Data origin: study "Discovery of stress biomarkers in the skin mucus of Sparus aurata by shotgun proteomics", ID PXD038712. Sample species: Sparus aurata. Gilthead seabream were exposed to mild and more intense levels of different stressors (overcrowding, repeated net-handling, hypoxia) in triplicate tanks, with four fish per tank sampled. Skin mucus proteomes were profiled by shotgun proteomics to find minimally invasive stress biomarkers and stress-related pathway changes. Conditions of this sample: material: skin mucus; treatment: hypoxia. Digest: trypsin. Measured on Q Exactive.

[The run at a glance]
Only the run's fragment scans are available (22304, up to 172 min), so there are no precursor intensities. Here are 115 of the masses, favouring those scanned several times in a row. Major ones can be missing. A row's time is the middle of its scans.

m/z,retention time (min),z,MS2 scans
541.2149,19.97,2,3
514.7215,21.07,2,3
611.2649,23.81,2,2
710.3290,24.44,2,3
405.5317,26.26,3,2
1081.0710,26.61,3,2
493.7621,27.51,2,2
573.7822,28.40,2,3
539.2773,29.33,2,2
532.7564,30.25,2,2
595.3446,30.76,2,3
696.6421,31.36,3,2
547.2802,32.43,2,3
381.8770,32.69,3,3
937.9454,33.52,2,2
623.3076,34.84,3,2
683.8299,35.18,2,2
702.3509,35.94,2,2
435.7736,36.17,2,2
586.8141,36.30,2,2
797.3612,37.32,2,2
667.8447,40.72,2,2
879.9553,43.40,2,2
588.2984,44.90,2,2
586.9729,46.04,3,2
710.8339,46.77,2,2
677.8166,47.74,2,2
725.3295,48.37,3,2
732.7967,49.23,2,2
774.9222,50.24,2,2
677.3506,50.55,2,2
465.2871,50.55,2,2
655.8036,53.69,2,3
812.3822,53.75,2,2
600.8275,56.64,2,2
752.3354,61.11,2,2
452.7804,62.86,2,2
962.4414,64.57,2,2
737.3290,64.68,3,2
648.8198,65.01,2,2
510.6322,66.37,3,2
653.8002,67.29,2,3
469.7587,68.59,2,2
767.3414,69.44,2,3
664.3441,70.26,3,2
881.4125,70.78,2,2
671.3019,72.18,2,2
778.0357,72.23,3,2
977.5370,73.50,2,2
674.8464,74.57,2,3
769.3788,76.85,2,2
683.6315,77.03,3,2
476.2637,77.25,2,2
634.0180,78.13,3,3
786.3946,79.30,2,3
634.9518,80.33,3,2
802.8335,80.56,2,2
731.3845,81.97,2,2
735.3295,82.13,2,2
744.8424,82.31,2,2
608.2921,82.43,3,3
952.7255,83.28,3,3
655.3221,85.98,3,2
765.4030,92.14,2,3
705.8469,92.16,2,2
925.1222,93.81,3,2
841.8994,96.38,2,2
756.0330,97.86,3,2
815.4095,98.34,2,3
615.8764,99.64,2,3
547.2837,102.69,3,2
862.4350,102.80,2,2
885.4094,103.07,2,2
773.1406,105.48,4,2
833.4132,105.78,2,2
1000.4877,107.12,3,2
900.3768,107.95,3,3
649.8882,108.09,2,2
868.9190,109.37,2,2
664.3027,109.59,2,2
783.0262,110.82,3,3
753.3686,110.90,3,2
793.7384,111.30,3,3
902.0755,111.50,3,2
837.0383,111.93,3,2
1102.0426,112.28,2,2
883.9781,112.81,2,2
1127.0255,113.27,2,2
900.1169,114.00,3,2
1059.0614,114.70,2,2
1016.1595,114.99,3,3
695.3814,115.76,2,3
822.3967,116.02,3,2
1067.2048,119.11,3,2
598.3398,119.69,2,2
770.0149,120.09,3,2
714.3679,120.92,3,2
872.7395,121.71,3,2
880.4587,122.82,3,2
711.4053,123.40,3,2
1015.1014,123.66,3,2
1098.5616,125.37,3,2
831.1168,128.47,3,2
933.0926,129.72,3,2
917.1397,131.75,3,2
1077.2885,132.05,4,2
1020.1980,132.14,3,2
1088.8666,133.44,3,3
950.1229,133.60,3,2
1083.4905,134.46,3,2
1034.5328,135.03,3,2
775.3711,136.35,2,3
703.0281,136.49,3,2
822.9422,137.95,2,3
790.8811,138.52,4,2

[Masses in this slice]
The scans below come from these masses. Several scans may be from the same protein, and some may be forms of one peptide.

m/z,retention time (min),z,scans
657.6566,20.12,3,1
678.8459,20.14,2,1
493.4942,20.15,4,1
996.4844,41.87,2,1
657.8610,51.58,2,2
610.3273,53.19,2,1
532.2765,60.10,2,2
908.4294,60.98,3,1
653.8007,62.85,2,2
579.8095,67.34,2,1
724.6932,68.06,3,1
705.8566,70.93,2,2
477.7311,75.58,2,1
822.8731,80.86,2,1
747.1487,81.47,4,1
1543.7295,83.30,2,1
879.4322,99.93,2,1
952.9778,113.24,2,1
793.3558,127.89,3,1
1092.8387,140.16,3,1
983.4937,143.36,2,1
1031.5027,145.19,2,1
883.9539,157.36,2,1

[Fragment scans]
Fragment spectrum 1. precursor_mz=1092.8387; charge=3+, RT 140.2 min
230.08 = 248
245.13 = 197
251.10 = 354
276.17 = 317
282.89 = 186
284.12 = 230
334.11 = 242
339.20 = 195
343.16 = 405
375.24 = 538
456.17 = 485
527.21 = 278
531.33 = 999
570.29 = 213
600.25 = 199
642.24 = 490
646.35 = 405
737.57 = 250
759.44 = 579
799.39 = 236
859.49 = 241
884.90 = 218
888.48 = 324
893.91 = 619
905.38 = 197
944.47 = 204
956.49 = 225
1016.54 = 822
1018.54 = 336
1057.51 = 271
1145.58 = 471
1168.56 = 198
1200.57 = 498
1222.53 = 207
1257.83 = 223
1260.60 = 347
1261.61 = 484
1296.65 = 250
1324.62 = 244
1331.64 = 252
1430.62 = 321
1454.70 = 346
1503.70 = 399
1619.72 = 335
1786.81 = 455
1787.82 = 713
Match: NDLVGAQTVTDDLFPADGDADEGAELDGVVTR via the M+1 peak - moderate; alternatively NDLVGAQ(deam)TVTDDLFPADGDADEGAELDGVVTR - very low
A deamidated peptide is hard to tell from a heavier isotope of the unmodified one.
Protein: Nuclear pore complex protein Nup133 (NUP133, A0A671TRN4)
Identified fragments, taking the likeliest candidate: 230.08 -> b2, 245.13 -> int. FP, 276.17 -> y2, 284.12 -> int. PAD, 343.16 -> b3, 375.24 -> y3, 456.17 -> int. PADGD, 527.21 -> int. PADGDA, 531.33 -> y5, 570.29 -> b6, 646.35 -> y6, 759.44 -> y7, 799.39 -> b8, 884.90 -> y18-H2O++, 888.48 -> y8, 893.91 -> y18++, 1016.54 -> y10, 1145.58 -> y11, 1260.60 -> y12, 1261.61 -> y12 isotope, 1331.64 -> y13, 1503.70 -> y15, 1786.81 -> y18, 1787.82 -> y18 isotope

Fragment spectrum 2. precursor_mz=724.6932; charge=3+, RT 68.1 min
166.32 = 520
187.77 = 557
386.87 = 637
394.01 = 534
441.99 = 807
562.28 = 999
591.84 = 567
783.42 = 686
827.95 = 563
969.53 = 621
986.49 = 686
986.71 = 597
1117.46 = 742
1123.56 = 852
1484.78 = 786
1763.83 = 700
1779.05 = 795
Match: AAGMGEGILTVC(cam)HPDSITTIK via the M+1 peak - low
Protein: Microtubule actin crosslinking factor 1 (MACF1, A0A671XAV2), if the peptide is right
Identified fragments: 827.95 -> y15++, 986.49 -> y18++, 1484.78 -> y13

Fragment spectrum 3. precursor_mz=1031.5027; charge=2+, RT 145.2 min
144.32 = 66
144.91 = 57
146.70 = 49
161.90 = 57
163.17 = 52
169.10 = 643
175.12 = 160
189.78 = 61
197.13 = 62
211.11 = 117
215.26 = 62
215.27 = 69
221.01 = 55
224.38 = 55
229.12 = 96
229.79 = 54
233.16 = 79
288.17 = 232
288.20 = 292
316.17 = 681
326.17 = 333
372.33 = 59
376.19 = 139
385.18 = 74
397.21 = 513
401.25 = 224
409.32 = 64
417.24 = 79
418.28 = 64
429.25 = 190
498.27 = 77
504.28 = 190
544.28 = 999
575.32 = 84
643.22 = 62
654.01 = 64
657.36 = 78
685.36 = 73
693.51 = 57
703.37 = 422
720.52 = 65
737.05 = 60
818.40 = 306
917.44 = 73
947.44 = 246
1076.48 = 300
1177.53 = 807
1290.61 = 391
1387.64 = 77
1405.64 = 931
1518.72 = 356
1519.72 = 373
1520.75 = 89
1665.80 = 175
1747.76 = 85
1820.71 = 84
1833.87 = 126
Match: (ac)-SVPAFIDITEEDQASELR - very high
Protein: Eukaryotic translation initiation factor 3 subunit M (EIF3M, A0A671VKU3)
Identified fragments: 169.10 -> int. PA, 175.12 -> y1, 197.13 -> int. VP, 211.11 -> b2-H2O, 229.12 -> b2, 288.20 -> y2, 316.17 -> int. PAF, 326.17 -> b3, 376.19 -> int. FID, 397.21 -> b4, 417.24 -> y3, 429.25 -> int. PAFI, 504.28 -> y4, 544.28 -> b5, 575.32 -> y5, 657.36 -> b6, 685.36 -> y6-H2O, 703.37 -> y6, 818.40 -> y7, 917.44 -> y16++, 947.44 -> y8, 1076.48 -> y9, 1177.53 -> y10, 1290.61 -> y11, 1387.64 -> y12-H2O, 1405.64 -> y12, 1518.72 -> y13, 1519.72 -> y13 isotope, 1665.80 -> y14, 1833.87 -> y16

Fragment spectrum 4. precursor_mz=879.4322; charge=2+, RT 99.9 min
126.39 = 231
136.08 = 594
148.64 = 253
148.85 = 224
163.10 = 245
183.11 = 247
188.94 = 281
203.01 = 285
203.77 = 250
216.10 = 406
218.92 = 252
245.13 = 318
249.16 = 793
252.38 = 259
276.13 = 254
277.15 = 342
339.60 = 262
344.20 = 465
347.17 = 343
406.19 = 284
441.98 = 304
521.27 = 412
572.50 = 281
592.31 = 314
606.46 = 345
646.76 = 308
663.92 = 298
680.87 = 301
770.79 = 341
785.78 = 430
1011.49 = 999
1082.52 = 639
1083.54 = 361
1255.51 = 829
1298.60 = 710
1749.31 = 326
Match: AAFGLSEAGFNTAC(cam)ITK - high
Protein: Succinate dehydrogenase [ubiquinone] flavoprotein subunit, mitochondrial (SDHA, A0A0F6MX15)
Identified fragments: 276.13 -> int. AFG, 347.17 -> b4, 521.27 -> y4, 592.31 -> y5, 1011.49 -> y9, 1082.52 -> y10, 1298.60 -> y12

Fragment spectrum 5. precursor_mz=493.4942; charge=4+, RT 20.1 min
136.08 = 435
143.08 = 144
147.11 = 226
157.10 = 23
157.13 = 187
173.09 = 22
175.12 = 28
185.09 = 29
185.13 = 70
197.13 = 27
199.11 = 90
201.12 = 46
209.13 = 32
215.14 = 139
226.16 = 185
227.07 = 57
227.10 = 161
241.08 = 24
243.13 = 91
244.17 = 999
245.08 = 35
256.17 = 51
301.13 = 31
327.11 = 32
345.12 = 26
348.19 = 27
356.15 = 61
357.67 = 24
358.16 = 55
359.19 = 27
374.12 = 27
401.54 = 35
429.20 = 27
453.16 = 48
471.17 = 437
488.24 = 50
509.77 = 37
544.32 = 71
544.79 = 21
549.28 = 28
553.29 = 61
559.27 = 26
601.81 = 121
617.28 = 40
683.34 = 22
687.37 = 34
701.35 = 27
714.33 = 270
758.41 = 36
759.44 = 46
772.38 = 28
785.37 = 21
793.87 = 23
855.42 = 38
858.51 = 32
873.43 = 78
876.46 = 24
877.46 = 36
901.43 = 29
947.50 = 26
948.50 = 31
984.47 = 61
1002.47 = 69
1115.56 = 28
Match: AAIEDAKKEEATPEEDPK - very high
Protein: Nucleosome assembly protein 1-like 4a (nap1l4a, A0A671XFZ9)
Identified fragments: 143.08 -> b2, 147.11 -> y1, 226.16 -> y2-H2O, 244.17 -> y2, 256.17 -> b3, 356.15 -> int. PEE, 357.67 -> y6++, 358.16 -> int. IED, 359.19 -> y3, 374.12 -> int. EED, 429.20 -> int. AIED, 471.17 -> int. PEED, 488.24 -> y4, 617.28 -> y5, 714.33 -> y6, 785.37 -> y14-NH3++

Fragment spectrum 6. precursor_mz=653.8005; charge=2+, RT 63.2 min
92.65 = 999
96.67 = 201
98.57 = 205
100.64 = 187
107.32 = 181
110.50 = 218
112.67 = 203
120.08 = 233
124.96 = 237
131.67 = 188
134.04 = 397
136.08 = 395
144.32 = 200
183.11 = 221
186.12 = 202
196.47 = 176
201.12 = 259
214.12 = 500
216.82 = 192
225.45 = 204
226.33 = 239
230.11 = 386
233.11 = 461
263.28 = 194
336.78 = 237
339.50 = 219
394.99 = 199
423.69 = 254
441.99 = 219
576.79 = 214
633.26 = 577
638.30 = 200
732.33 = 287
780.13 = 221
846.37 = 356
Match: TQMSGQVNVEVD - very high
Protein: Keratin, type I cytoskeletal 13-like (LOC115575999, A0A671WEC4) (or a close relative)
Identified fragments: 134.04 -> y1, 230.11 -> b2, 233.11 -> y2, 633.26 -> b6, 732.33 -> b7, 846.37 -> b8

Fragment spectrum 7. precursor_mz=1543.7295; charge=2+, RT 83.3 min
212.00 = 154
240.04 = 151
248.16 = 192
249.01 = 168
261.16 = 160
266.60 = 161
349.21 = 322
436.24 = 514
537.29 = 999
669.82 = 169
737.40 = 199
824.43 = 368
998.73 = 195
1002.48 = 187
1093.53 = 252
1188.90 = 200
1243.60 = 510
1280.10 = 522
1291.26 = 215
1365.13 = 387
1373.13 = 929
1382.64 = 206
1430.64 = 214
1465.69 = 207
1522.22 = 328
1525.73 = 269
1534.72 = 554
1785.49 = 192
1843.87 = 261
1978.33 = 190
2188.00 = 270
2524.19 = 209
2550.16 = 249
Match: unknown

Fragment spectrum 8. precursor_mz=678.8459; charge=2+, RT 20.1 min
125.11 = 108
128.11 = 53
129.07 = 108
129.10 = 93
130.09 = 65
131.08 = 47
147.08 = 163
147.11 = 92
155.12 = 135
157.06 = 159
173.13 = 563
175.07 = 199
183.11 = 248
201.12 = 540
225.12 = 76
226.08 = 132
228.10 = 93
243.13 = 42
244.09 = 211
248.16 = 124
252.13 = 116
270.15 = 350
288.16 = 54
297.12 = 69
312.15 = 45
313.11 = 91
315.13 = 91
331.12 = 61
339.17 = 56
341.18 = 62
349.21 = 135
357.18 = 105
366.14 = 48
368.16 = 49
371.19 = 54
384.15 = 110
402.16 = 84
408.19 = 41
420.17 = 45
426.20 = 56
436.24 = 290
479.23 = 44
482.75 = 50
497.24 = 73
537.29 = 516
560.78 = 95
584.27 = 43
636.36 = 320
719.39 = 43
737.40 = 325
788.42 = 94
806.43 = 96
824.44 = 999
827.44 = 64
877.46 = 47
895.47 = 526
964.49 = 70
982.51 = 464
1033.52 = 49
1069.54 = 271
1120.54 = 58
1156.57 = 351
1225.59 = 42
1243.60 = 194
Match: LSSSSASTVTSTTK - very high
Protein: Keratin, type I cytoskeletal 13-like (LOC115575999, A0A671WEC4) (or a close relative)
Identified fragments: 129.10 -> y1-H2O, 130.09 -> y1-NH3, 147.08 -> int. SS-CO, 147.11 -> y1, 157.06 -> int. SS-H2O, 173.13 -> a2, 175.07 -> int. SS, 183.11 -> b2-H2O, 201.12 -> b2, 248.16 -> y2, 270.15 -> b3-H2O, 288.16 -> b3, 349.21 -> y3, 357.18 -> b4-H2O, 436.24 -> y4, 482.75 -> y10-H2O++, 537.29 -> y5, 636.36 -> y6, 719.39 -> y7-H2O, 737.40 -> y7, 806.43 -> y8-H2O, 824.44 -> y8, 877.46 -> y9-H2O, 895.47 -> y9, 964.49 -> y10-H2O, 982.51 -> y10, 1069.54 -> y11, 1156.57 -> y12, 1225.59 -> y13-H2O, 1243.60 -> y13

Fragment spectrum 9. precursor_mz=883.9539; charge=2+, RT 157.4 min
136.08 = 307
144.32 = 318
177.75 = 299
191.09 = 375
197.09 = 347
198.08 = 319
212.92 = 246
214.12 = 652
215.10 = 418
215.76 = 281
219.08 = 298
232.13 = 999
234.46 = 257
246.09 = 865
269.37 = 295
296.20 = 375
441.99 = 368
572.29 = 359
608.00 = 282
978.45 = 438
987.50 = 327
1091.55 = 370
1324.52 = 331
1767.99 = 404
Match: VNMNIMQFLLLSMNV - high
Protein: Calpain 9 (CAPN9, A0A671TLG5)
Identified fragments: 197.09 -> b2-NH3, 214.12 -> b2, 215.10 -> y2-NH3, 232.13 -> y2, 572.29 -> b5, 978.45 -> b8, 1091.55 -> b9

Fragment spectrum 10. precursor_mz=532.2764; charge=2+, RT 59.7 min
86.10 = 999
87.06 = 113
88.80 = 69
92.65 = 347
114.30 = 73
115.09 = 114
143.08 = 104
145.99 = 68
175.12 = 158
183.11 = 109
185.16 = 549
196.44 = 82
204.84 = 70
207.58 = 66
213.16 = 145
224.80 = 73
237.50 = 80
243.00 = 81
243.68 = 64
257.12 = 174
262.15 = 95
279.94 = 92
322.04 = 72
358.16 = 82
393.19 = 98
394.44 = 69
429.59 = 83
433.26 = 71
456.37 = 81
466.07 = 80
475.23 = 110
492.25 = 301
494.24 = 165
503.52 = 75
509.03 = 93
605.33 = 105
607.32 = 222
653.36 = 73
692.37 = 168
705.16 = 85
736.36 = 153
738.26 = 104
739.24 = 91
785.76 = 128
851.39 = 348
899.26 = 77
Match: VLDELTMSR - very high
Protein: Keratin, type I cytoskeletal 13-like (LOC115575999, A0A671WEC4) (or a close relative)
Identified fragments: 86.10 -> L/I immonium, 175.12 -> y1, 185.16 -> a2, 213.16 -> b2, 262.15 -> y2, 358.16 -> int. LDE, 393.19 -> y3, 494.24 -> y4, 607.32 -> y5, 736.36 -> y6, 851.39 -> y7

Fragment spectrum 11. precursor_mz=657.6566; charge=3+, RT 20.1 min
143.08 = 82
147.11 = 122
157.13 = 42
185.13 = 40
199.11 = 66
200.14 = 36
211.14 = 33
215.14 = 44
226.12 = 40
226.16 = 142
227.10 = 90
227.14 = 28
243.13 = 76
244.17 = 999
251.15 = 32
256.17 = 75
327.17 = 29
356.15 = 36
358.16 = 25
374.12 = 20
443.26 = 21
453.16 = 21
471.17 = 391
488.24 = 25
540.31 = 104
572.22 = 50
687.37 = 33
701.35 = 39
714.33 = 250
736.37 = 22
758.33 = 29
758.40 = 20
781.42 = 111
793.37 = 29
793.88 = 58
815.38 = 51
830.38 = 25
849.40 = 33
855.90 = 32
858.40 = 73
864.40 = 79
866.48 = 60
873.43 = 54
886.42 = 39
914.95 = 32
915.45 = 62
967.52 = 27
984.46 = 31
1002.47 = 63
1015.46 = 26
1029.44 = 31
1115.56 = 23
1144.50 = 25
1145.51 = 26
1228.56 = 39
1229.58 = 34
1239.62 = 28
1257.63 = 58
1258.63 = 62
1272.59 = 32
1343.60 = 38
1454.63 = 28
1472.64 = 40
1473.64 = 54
Same neutral mass as scan 5, at another charge and at about the same time. Shared peaks include that scan's b2, b3, y1, y2, y4 and y6.
Match: AAIEDAKKEEATPEEDPK - very high
Protein: Nucleosome assembly protein 1-like 4a (nap1l4a, A0A671XFZ9)
Identified fragments: 143.08 -> b2, 147.11 -> y1, 157.13 -> int. AI-CO, 185.13 -> int. AI, 199.11 -> int. TP, 200.14 -> int. AK, 215.14 -> int. IE-CO, 227.10 -> int. PE, 227.14 -> y2-NH3, 243.13 -> int. IE, 244.17 -> y2, 256.17 -> b3, 356.15 -> int. PEE, 358.16 -> int. IED, 374.12 -> int. EED, 471.17 -> int. PEED, 488.24 -> y4, 714.33 -> y6, 736.37 -> y13++, 793.88 -> y14++, 815.38 -> y7, 849.40 -> y15-H2O++, 858.40 -> y15++, 864.40 -> b16++, 886.42 -> y8, 914.95 -> y16++, 915.45 -> y16++ isotope, 1015.46 -> y9, 1144.50 -> y10, 1145.51 -> y10 isotope, 1239.62 -> b12-H2O, 1257.63 -> b12, 1258.63 -> b12 isotope, 1272.59 -> y11
Looks chimeric with: KPASAASPAPQTPTQPPAQK (3+, m/z 658.35): 226.16 -> b2, 443.26 -> y4, 540.31 -> y5, 781.42 -> b9, 866.48 -> y8, 967.52 -> y9

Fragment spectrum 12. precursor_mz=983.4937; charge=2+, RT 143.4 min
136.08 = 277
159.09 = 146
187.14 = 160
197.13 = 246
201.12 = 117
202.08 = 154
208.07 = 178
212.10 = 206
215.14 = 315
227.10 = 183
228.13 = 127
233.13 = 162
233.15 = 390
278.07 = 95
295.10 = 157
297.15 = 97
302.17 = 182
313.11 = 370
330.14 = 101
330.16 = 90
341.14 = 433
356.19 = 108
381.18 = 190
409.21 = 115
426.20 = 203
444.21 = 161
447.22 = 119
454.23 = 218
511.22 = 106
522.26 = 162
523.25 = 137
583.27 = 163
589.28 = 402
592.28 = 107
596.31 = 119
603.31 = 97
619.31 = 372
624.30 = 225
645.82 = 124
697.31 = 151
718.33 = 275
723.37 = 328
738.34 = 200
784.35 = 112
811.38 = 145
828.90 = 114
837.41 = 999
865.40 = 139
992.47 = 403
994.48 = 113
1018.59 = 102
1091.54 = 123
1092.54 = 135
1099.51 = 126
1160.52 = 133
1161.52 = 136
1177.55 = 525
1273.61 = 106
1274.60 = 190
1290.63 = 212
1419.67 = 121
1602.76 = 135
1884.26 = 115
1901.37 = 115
Match: VPYSYLNPNEIENSITI - very high
Protein: Uncharacterized protein (LOC115573999, A0A671WVG5)
Identified fragments: 136.08 -> Y immonium, 197.13 -> b2, 215.14 -> y2-H2O, 233.15 -> y2, 302.17 -> int. SIT, 341.14 -> int. PNE, 444.21 -> int. IENS, 447.22 -> b4, 454.23 -> int. PNEI, 511.22 -> int. PYSY, 583.27 -> int. PNEIE, 592.28 -> b5-H2O, 624.30 -> int. PYSYL, 697.31 -> int. PNEIEN, 723.37 -> b6, 738.34 -> int. PYSYLN, 837.41 -> b7, 1160.52 -> b10-NH3, 1161.52 -> b10-NH3 isotope, 1177.55 -> b10, 1273.61 -> b11-NH3, 1290.63 -> b11, 1419.67 -> b12
Looks chimeric with: NIQVDESNC(cam)MAWQGIIVPEFPPYDK (3+, m/z 984.13): 228.13 -> b2, 356.19 -> b3, 619.31 -> y5, 992.47 -> y8, 1091.54 -> y9

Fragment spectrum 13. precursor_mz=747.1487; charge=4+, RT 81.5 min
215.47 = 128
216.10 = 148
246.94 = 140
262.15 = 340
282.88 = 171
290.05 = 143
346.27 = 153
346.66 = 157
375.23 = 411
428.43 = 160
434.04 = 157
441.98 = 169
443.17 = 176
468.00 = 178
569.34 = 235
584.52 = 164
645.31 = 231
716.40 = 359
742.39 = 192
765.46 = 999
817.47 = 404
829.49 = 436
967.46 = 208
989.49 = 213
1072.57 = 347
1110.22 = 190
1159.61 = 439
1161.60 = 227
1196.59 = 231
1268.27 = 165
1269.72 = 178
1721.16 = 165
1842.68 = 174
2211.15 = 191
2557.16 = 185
Match: QTIQC(cam)AVTHAAGNPPAVTFQKPVPPISR - high
Protein: Ig-like domain-containing protein (A0A671USN8)
Identified fragments: 262.15 -> y2, 375.23 -> y3, 569.34 -> y5, 765.46 -> y7, 817.47 -> y15++, 1269.72 -> y11
Looks chimeric with: SGGMSNELNNIISR (2+, m/z 746.36): 716.40 -> y6, 829.49 -> y7, 1072.57 -> y9, 1159.61 -> y10

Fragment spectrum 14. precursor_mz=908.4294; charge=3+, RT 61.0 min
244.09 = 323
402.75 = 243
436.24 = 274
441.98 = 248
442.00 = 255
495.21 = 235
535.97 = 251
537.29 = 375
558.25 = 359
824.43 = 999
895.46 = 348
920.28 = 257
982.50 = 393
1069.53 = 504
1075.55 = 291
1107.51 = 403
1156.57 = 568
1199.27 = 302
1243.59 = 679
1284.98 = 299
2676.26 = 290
Against scan 8, the neutral mass is about 1366.59 Da heavier. The peaks in common include that scan's y4, y5, y8, y9, y10, y11, y12 and y13.
Match: GEGGGSISSSSLSSSSLSSSSASTVTSTTK - high
Protein: Keratin, type I cytoskeletal 13-like (LOC115575999, A0A671WEC4) (or a close relative)
Identified fragments: 244.09 -> b3, 436.24 -> y4, 537.29 -> y5, 558.25 -> b7, 824.43 -> y8, 895.46 -> y9, 982.50 -> y10, 1069.53 -> y11, 1156.57 -> y12, 1243.59 -> y13

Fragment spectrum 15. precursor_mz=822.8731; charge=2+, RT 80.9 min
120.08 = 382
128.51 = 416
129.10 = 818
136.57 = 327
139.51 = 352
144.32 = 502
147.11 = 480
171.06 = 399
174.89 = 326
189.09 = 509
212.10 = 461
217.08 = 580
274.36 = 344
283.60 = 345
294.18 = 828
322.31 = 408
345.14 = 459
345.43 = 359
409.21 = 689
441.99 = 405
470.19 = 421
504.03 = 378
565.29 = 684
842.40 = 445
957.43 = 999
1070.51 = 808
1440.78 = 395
Match: SEQTELDNYGVDFK - very high
Protein: Uncharacterized protein (LOC115573999, A0A671WVG5)
Identified fragments: 120.08 -> F immonium, 129.10 -> y1-H2O, 147.11 -> y1, 189.09 -> a2, 217.08 -> b2, 294.18 -> y2, 345.14 -> b3, 409.21 -> y3, 565.29 -> y5, 842.40 -> y7, 957.43 -> y8, 1070.51 -> y9

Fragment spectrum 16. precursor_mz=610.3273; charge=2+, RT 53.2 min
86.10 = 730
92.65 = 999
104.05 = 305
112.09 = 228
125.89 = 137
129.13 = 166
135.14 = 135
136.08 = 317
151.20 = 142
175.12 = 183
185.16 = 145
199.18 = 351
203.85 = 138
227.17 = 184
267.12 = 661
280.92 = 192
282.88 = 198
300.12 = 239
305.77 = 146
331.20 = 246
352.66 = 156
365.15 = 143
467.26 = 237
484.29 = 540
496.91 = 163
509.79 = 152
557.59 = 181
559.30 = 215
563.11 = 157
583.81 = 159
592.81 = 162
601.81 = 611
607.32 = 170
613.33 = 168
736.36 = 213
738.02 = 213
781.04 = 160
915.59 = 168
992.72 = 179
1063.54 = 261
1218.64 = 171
Against scan 10, this peptide measures about 156.10 Da heavier. The peaks in common include that scan's y1, y5 and y6.
Match: RVLDELTMSR - high
Protein: Keratin, type I cytoskeletal 13-like (LOC115575999, A0A671WEC4) (or a close relative)
Identified fragments: 86.10 -> L/I immonium, 104.05 -> M immonium, 112.09 -> R-NH3 immonium, 175.12 -> y1, 467.26 -> b4-NH3, 484.29 -> b4, 601.81 -> p-NH3++, 607.32 -> y5, 613.33 -> b5, 736.36 -> y6, 1063.54 -> y9

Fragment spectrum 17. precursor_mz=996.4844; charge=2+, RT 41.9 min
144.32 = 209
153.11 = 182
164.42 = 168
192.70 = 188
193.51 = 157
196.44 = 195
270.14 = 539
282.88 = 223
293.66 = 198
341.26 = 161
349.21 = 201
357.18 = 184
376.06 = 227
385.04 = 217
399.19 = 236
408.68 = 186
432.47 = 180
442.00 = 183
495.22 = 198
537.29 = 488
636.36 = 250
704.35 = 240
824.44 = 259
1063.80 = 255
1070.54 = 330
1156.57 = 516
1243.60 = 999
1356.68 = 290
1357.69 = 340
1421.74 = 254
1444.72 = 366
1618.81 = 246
Compared with scan 8, this peptide measures about 635.28 Da heavier. Shared peaks include that scan's y3, y5, y6, y8, y12 and y13.
Match: SSLSSSSLSSSSASTVTSTTK - high
Protein: Keratin, type I cytoskeletal 13-like (LOC115575999, A0A671WEC4) (or a close relative)
Identified fragments: 270.14 -> b3-H2O, 349.21 -> y3, 357.18 -> b4-H2O, 537.29 -> y5, 636.36 -> y6, 824.44 -> y8, 1156.57 -> y12, 1243.60 -> y13, 1356.68 -> y14, 1357.69 -> y14 isotope

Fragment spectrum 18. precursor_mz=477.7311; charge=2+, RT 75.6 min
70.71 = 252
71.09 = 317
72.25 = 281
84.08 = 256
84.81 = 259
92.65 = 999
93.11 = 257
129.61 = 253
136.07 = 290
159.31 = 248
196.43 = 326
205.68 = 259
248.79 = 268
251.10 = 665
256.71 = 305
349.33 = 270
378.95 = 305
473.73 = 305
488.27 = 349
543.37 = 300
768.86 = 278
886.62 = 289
Match: DSYTVDVR - low
Protein: Modulator of VRAC current 1 (MLC1, A0A671TK94), if the peptide is right
Identified fragments: 136.07 -> Y immonium, 488.27 -> y4

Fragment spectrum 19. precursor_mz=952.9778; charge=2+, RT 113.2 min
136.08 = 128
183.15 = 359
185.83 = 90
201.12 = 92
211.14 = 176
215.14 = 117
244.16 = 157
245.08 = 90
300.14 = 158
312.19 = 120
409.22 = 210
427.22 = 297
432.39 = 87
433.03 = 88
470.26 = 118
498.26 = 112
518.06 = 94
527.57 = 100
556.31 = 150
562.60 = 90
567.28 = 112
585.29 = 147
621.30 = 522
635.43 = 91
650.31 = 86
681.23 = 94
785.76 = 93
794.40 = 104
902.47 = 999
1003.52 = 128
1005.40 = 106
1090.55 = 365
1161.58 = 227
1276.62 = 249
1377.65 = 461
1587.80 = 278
Match: MSVPITDASTPALPDFSR - very high
Protein: 26S proteasome non-ATPase regulatory subunit 4 (PSMD4, A0A2R2YUM6)
Identified fragments: 183.15 -> int. PI-CO, 211.14 -> int. PI, 215.14 -> int. IT, 300.14 -> b3-H2O, 312.19 -> int. PIT, 409.22 -> y3, 427.22 -> int. PITD, 498.26 -> int. PITDA, 585.29 -> int. PITDAS, 621.30 -> y5, 794.40 -> y15++, 902.47 -> y8, 1003.52 -> y9, 1090.55 -> y10, 1161.58 -> y11, 1276.62 -> y12, 1377.65 -> y13, 1587.80 -> y15

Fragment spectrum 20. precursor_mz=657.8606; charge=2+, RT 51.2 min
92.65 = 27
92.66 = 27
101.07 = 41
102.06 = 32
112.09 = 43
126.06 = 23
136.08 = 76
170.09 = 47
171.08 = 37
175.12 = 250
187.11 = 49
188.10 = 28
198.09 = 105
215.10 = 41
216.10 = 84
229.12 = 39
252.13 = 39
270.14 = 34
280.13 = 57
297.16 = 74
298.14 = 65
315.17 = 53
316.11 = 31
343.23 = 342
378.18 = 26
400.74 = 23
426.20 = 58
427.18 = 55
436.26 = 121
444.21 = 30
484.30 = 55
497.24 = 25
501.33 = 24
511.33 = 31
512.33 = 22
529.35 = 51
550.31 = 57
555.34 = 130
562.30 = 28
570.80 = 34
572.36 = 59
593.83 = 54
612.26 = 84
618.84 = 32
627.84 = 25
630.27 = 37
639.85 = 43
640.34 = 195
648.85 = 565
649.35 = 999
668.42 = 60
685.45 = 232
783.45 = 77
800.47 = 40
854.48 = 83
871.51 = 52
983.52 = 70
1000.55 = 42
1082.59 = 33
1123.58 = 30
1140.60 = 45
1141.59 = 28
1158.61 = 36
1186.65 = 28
Match: QSVEADIAGLRR - very high
Protein: Keratin, type I cytoskeletal 13-like (LOC115575999, A0A671WEC4) (or a close relative)
Identified fragments: 101.07 -> a1, 102.06 -> E immonium, 112.09 -> R-NH3 immonium, 175.12 -> y1, 187.11 -> int. SV, 188.10 -> a2, 198.09 -> b2-H2O, 216.10 -> b2, 229.12 -> int. VE, 297.16 -> b3-H2O, 298.14 -> b3-NH3, 315.17 -> b3, 316.11 -> int. EAD, 343.23 -> y6++, 400.74 -> y7++, 426.20 -> b4-H2O, 427.18 -> b4-NH3, 436.26 -> y8++, 444.21 -> b4, 484.30 -> y4-NH3, 497.24 -> b5-H2O, 501.33 -> y4, 550.31 -> y10++, 555.34 -> y5-NH3, 570.80 -> b11++, 572.36 -> y5, 593.83 -> y11++, 612.26 -> b6-H2O, 630.27 -> b6, 648.85 -> p-H2O++, 649.35 -> p-NH3++, 668.42 -> y6-NH3, 685.45 -> y6, 783.45 -> y7-NH3, 800.47 -> y7, 854.48 -> y8-NH3, 871.51 -> y8, 983.52 -> y9-NH3, 1000.55 -> y9, 1082.59 -> y10-NH3, 1123.58 -> b11-NH3, 1140.60 -> b11, 1186.65 -> y11

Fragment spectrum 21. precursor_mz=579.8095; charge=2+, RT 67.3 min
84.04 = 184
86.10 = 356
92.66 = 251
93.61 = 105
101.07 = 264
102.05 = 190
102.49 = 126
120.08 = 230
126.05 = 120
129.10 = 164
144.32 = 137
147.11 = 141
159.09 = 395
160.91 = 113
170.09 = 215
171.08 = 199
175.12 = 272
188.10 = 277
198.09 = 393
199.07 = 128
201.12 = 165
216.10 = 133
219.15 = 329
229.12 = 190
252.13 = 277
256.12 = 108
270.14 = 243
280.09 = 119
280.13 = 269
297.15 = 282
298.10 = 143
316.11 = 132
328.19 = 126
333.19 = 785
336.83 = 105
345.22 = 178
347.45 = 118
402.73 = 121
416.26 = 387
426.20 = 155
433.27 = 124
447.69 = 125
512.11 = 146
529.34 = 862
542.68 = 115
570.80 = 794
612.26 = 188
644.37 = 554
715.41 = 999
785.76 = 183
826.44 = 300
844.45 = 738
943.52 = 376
Relative to scan 20, the neutral mass is about 156.10 Da lighter. The peaks in common include scan 20's b2 and y1. Moved by the same mass: scan 20's y4 to 345.22 (y3 here), y5 to 416.26 (y4 here), y6 to 529.34 (y5 here), y7 to 644.37 (y6 here), y8 to 715.41 (y7 here).
Match: QSVEADIAGLR - very high
Protein: Keratin, type I cytoskeletal 13-like (LOC115575999, A0A671WEC4) (or a close relative)
Identified fragments: 84.04 -> E-H2O immonium, 86.10 -> L/I immonium, 101.07 -> a1, 102.05 -> E immonium, 175.12 -> y1, 188.10 -> a2, 198.09 -> b2-H2O, 199.07 -> b2-NH3, 201.12 -> int. VE-CO, 216.10 -> b2, 229.12 -> int. VE, 297.15 -> b3-H2O, 298.10 -> int. EAD-H2O, 316.11 -> int. EAD, 328.19 -> y3-NH3, 345.22 -> y3, 416.26 -> y4, 426.20 -> b4-H2O, 529.34 -> y5, 570.80 -> p-H2O++, 612.26 -> b6-H2O, 644.37 -> y6, 715.41 -> y7, 826.44 -> y8-H2O, 844.45 -> y8, 943.52 -> y9

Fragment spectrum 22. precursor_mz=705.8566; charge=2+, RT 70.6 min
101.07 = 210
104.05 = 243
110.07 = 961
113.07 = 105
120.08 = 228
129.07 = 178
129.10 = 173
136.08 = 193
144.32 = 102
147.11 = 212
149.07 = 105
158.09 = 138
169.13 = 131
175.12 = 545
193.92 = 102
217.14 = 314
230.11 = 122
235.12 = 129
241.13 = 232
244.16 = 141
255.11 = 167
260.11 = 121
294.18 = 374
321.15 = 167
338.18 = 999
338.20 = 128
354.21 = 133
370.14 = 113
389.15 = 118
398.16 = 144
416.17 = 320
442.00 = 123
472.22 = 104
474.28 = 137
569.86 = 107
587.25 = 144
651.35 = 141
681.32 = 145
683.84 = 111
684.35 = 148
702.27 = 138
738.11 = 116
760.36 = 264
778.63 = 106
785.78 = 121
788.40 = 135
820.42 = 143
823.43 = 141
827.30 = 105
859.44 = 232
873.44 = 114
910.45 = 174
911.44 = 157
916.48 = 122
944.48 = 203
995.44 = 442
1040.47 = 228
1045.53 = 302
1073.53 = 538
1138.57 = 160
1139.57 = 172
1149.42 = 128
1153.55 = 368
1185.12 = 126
Match: TRLEMEIAEYR - very high
Protein: Keratin, type I cytoskeletal 13-like (LOC115575999, A0A671WEC4) (or a close relative)
Identified fragments: 104.05 -> M immonium, 136.08 -> Y immonium, 158.09 -> y1-NH3, 175.12 -> y1, 241.13 -> b2-NH3, 321.15 -> y2-NH3, 338.18 -> y2, 354.21 -> b3-NH3, 651.35 -> y5, 760.36 -> b6, 873.44 -> b7, 916.48 -> a8, 944.48 -> b8, 1040.47 -> y8, 1045.53 -> a9, 1073.53 -> b9, 1153.55 -> y9

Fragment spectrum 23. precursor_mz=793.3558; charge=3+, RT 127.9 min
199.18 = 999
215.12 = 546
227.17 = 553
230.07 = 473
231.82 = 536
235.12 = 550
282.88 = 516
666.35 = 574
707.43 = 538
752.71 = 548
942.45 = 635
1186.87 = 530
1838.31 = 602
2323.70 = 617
Match: ILQNSDDGEFWMEFEDFKK - low
Protein: Calpain 9 (CAPN9, A0A671TLG5), if the peptide is right
Identified fragments: 199.18 -> a2, 227.17 -> b2, 666.35 -> y5, 942.45 -> y7

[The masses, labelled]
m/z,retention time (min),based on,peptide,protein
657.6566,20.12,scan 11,AAIEDAKKEEATPEEDPK,nap1l4a
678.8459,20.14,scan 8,LSSSSASTVTSTTK,"Keratin, type I cytoskeletal 13-like (A0A671WEC4) (or a close relative)"
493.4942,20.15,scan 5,AAIEDAKKEEATPEEDPK,nap1l4a
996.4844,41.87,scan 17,SSLSSSSLSSSSASTVTSTTK,"Keratin, type I cytoskeletal 13-like (A0A671WEC4) (or a close relative)"
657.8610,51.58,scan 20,QSVEADIAGLRR,"Keratin, type I cytoskeletal 13-like (A0A671WEC4) (or a close relative)"
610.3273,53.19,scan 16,RVLDELTMSR,"Keratin, type I cytoskeletal 13-like (A0A671WEC4) (or a close relative)"
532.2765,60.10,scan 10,VLDELTMSR,"Keratin, type I cytoskeletal 13-like (A0A671WEC4) (or a close relative)"
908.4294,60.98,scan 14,GEGGGSISSSSLSSSSLSSSSASTVTSTTK,"Keratin, type I cytoskeletal 13-like (A0A671WEC4) (or a close relative)"
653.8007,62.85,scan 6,TQMSGQVNVEVD,"Keratin, type I cytoskeletal 13-like (A0A671WEC4) (or a close relative)"
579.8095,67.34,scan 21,QSVEADIAGLR,"Keratin, type I cytoskeletal 13-like (A0A671WEC4) (or a close relative)"
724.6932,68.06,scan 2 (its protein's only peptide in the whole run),AAGMGEGILTVC(cam)HPDSITTIK via the M+1 peak (only a guess),"MACF1, if the peptide is right (rests on one peptide)"
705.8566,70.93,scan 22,TRLEMEIAEYR,"Keratin, type I cytoskeletal 13-like (A0A671WEC4) (or a close relative)"
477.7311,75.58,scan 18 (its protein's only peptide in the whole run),DSYTVDVR (uncertain),"MLC1, if the peptide is right (rests on one peptide)"
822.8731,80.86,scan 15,SEQTELDNYGVDFK,Uncharacterized protein (A0A671WVG5)
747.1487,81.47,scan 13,QTIQC(cam)AVTHAAGNPPAVTFQKPVPPISR,Ig-like domain-containing protein (A0A671USN8)
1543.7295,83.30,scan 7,unknown,-
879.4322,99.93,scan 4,AAFGLSEAGFNTAC(cam)ITK,SDHA
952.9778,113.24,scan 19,MSVPITDASTPALPDFSR,PSMD4
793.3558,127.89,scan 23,ILQNSDDGEFWMEFEDFKK (uncertain),"CAPN9, if the peptide is right"
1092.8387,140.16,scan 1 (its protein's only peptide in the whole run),NDLVGAQTVTDDLFPADGDADEGAELDGVVTR via the M+1 peak (uncertain),NUP133 (rests on one peptide)
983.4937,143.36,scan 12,VPYSYLNPNEIENSITI,Uncharacterized protein (A0A671WVG5)
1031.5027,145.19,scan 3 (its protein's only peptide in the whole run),(ac)-SVPAFIDITEEDQASELR,EIF3M (rests on one peptide)
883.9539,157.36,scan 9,VNMNIMQFLLLSMNV,CAPN9

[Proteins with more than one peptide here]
- Scans 6, 8, 10, 14, 16, 17, 20, 21 and 22: 9 peptides of Keratin, type I cytoskeletal 13-like (LOC115575999, A0A671WEC4). These scans cover residues 196-216, 246-257, 390-400 and 405-434 of its 461 residues.
- Scans 12 and 15: 2 peptides of Uncharacterized protein (LOC115573999, A0A671WVG5). These scans cover residues 89-102 and 679-695 of its 695 residues.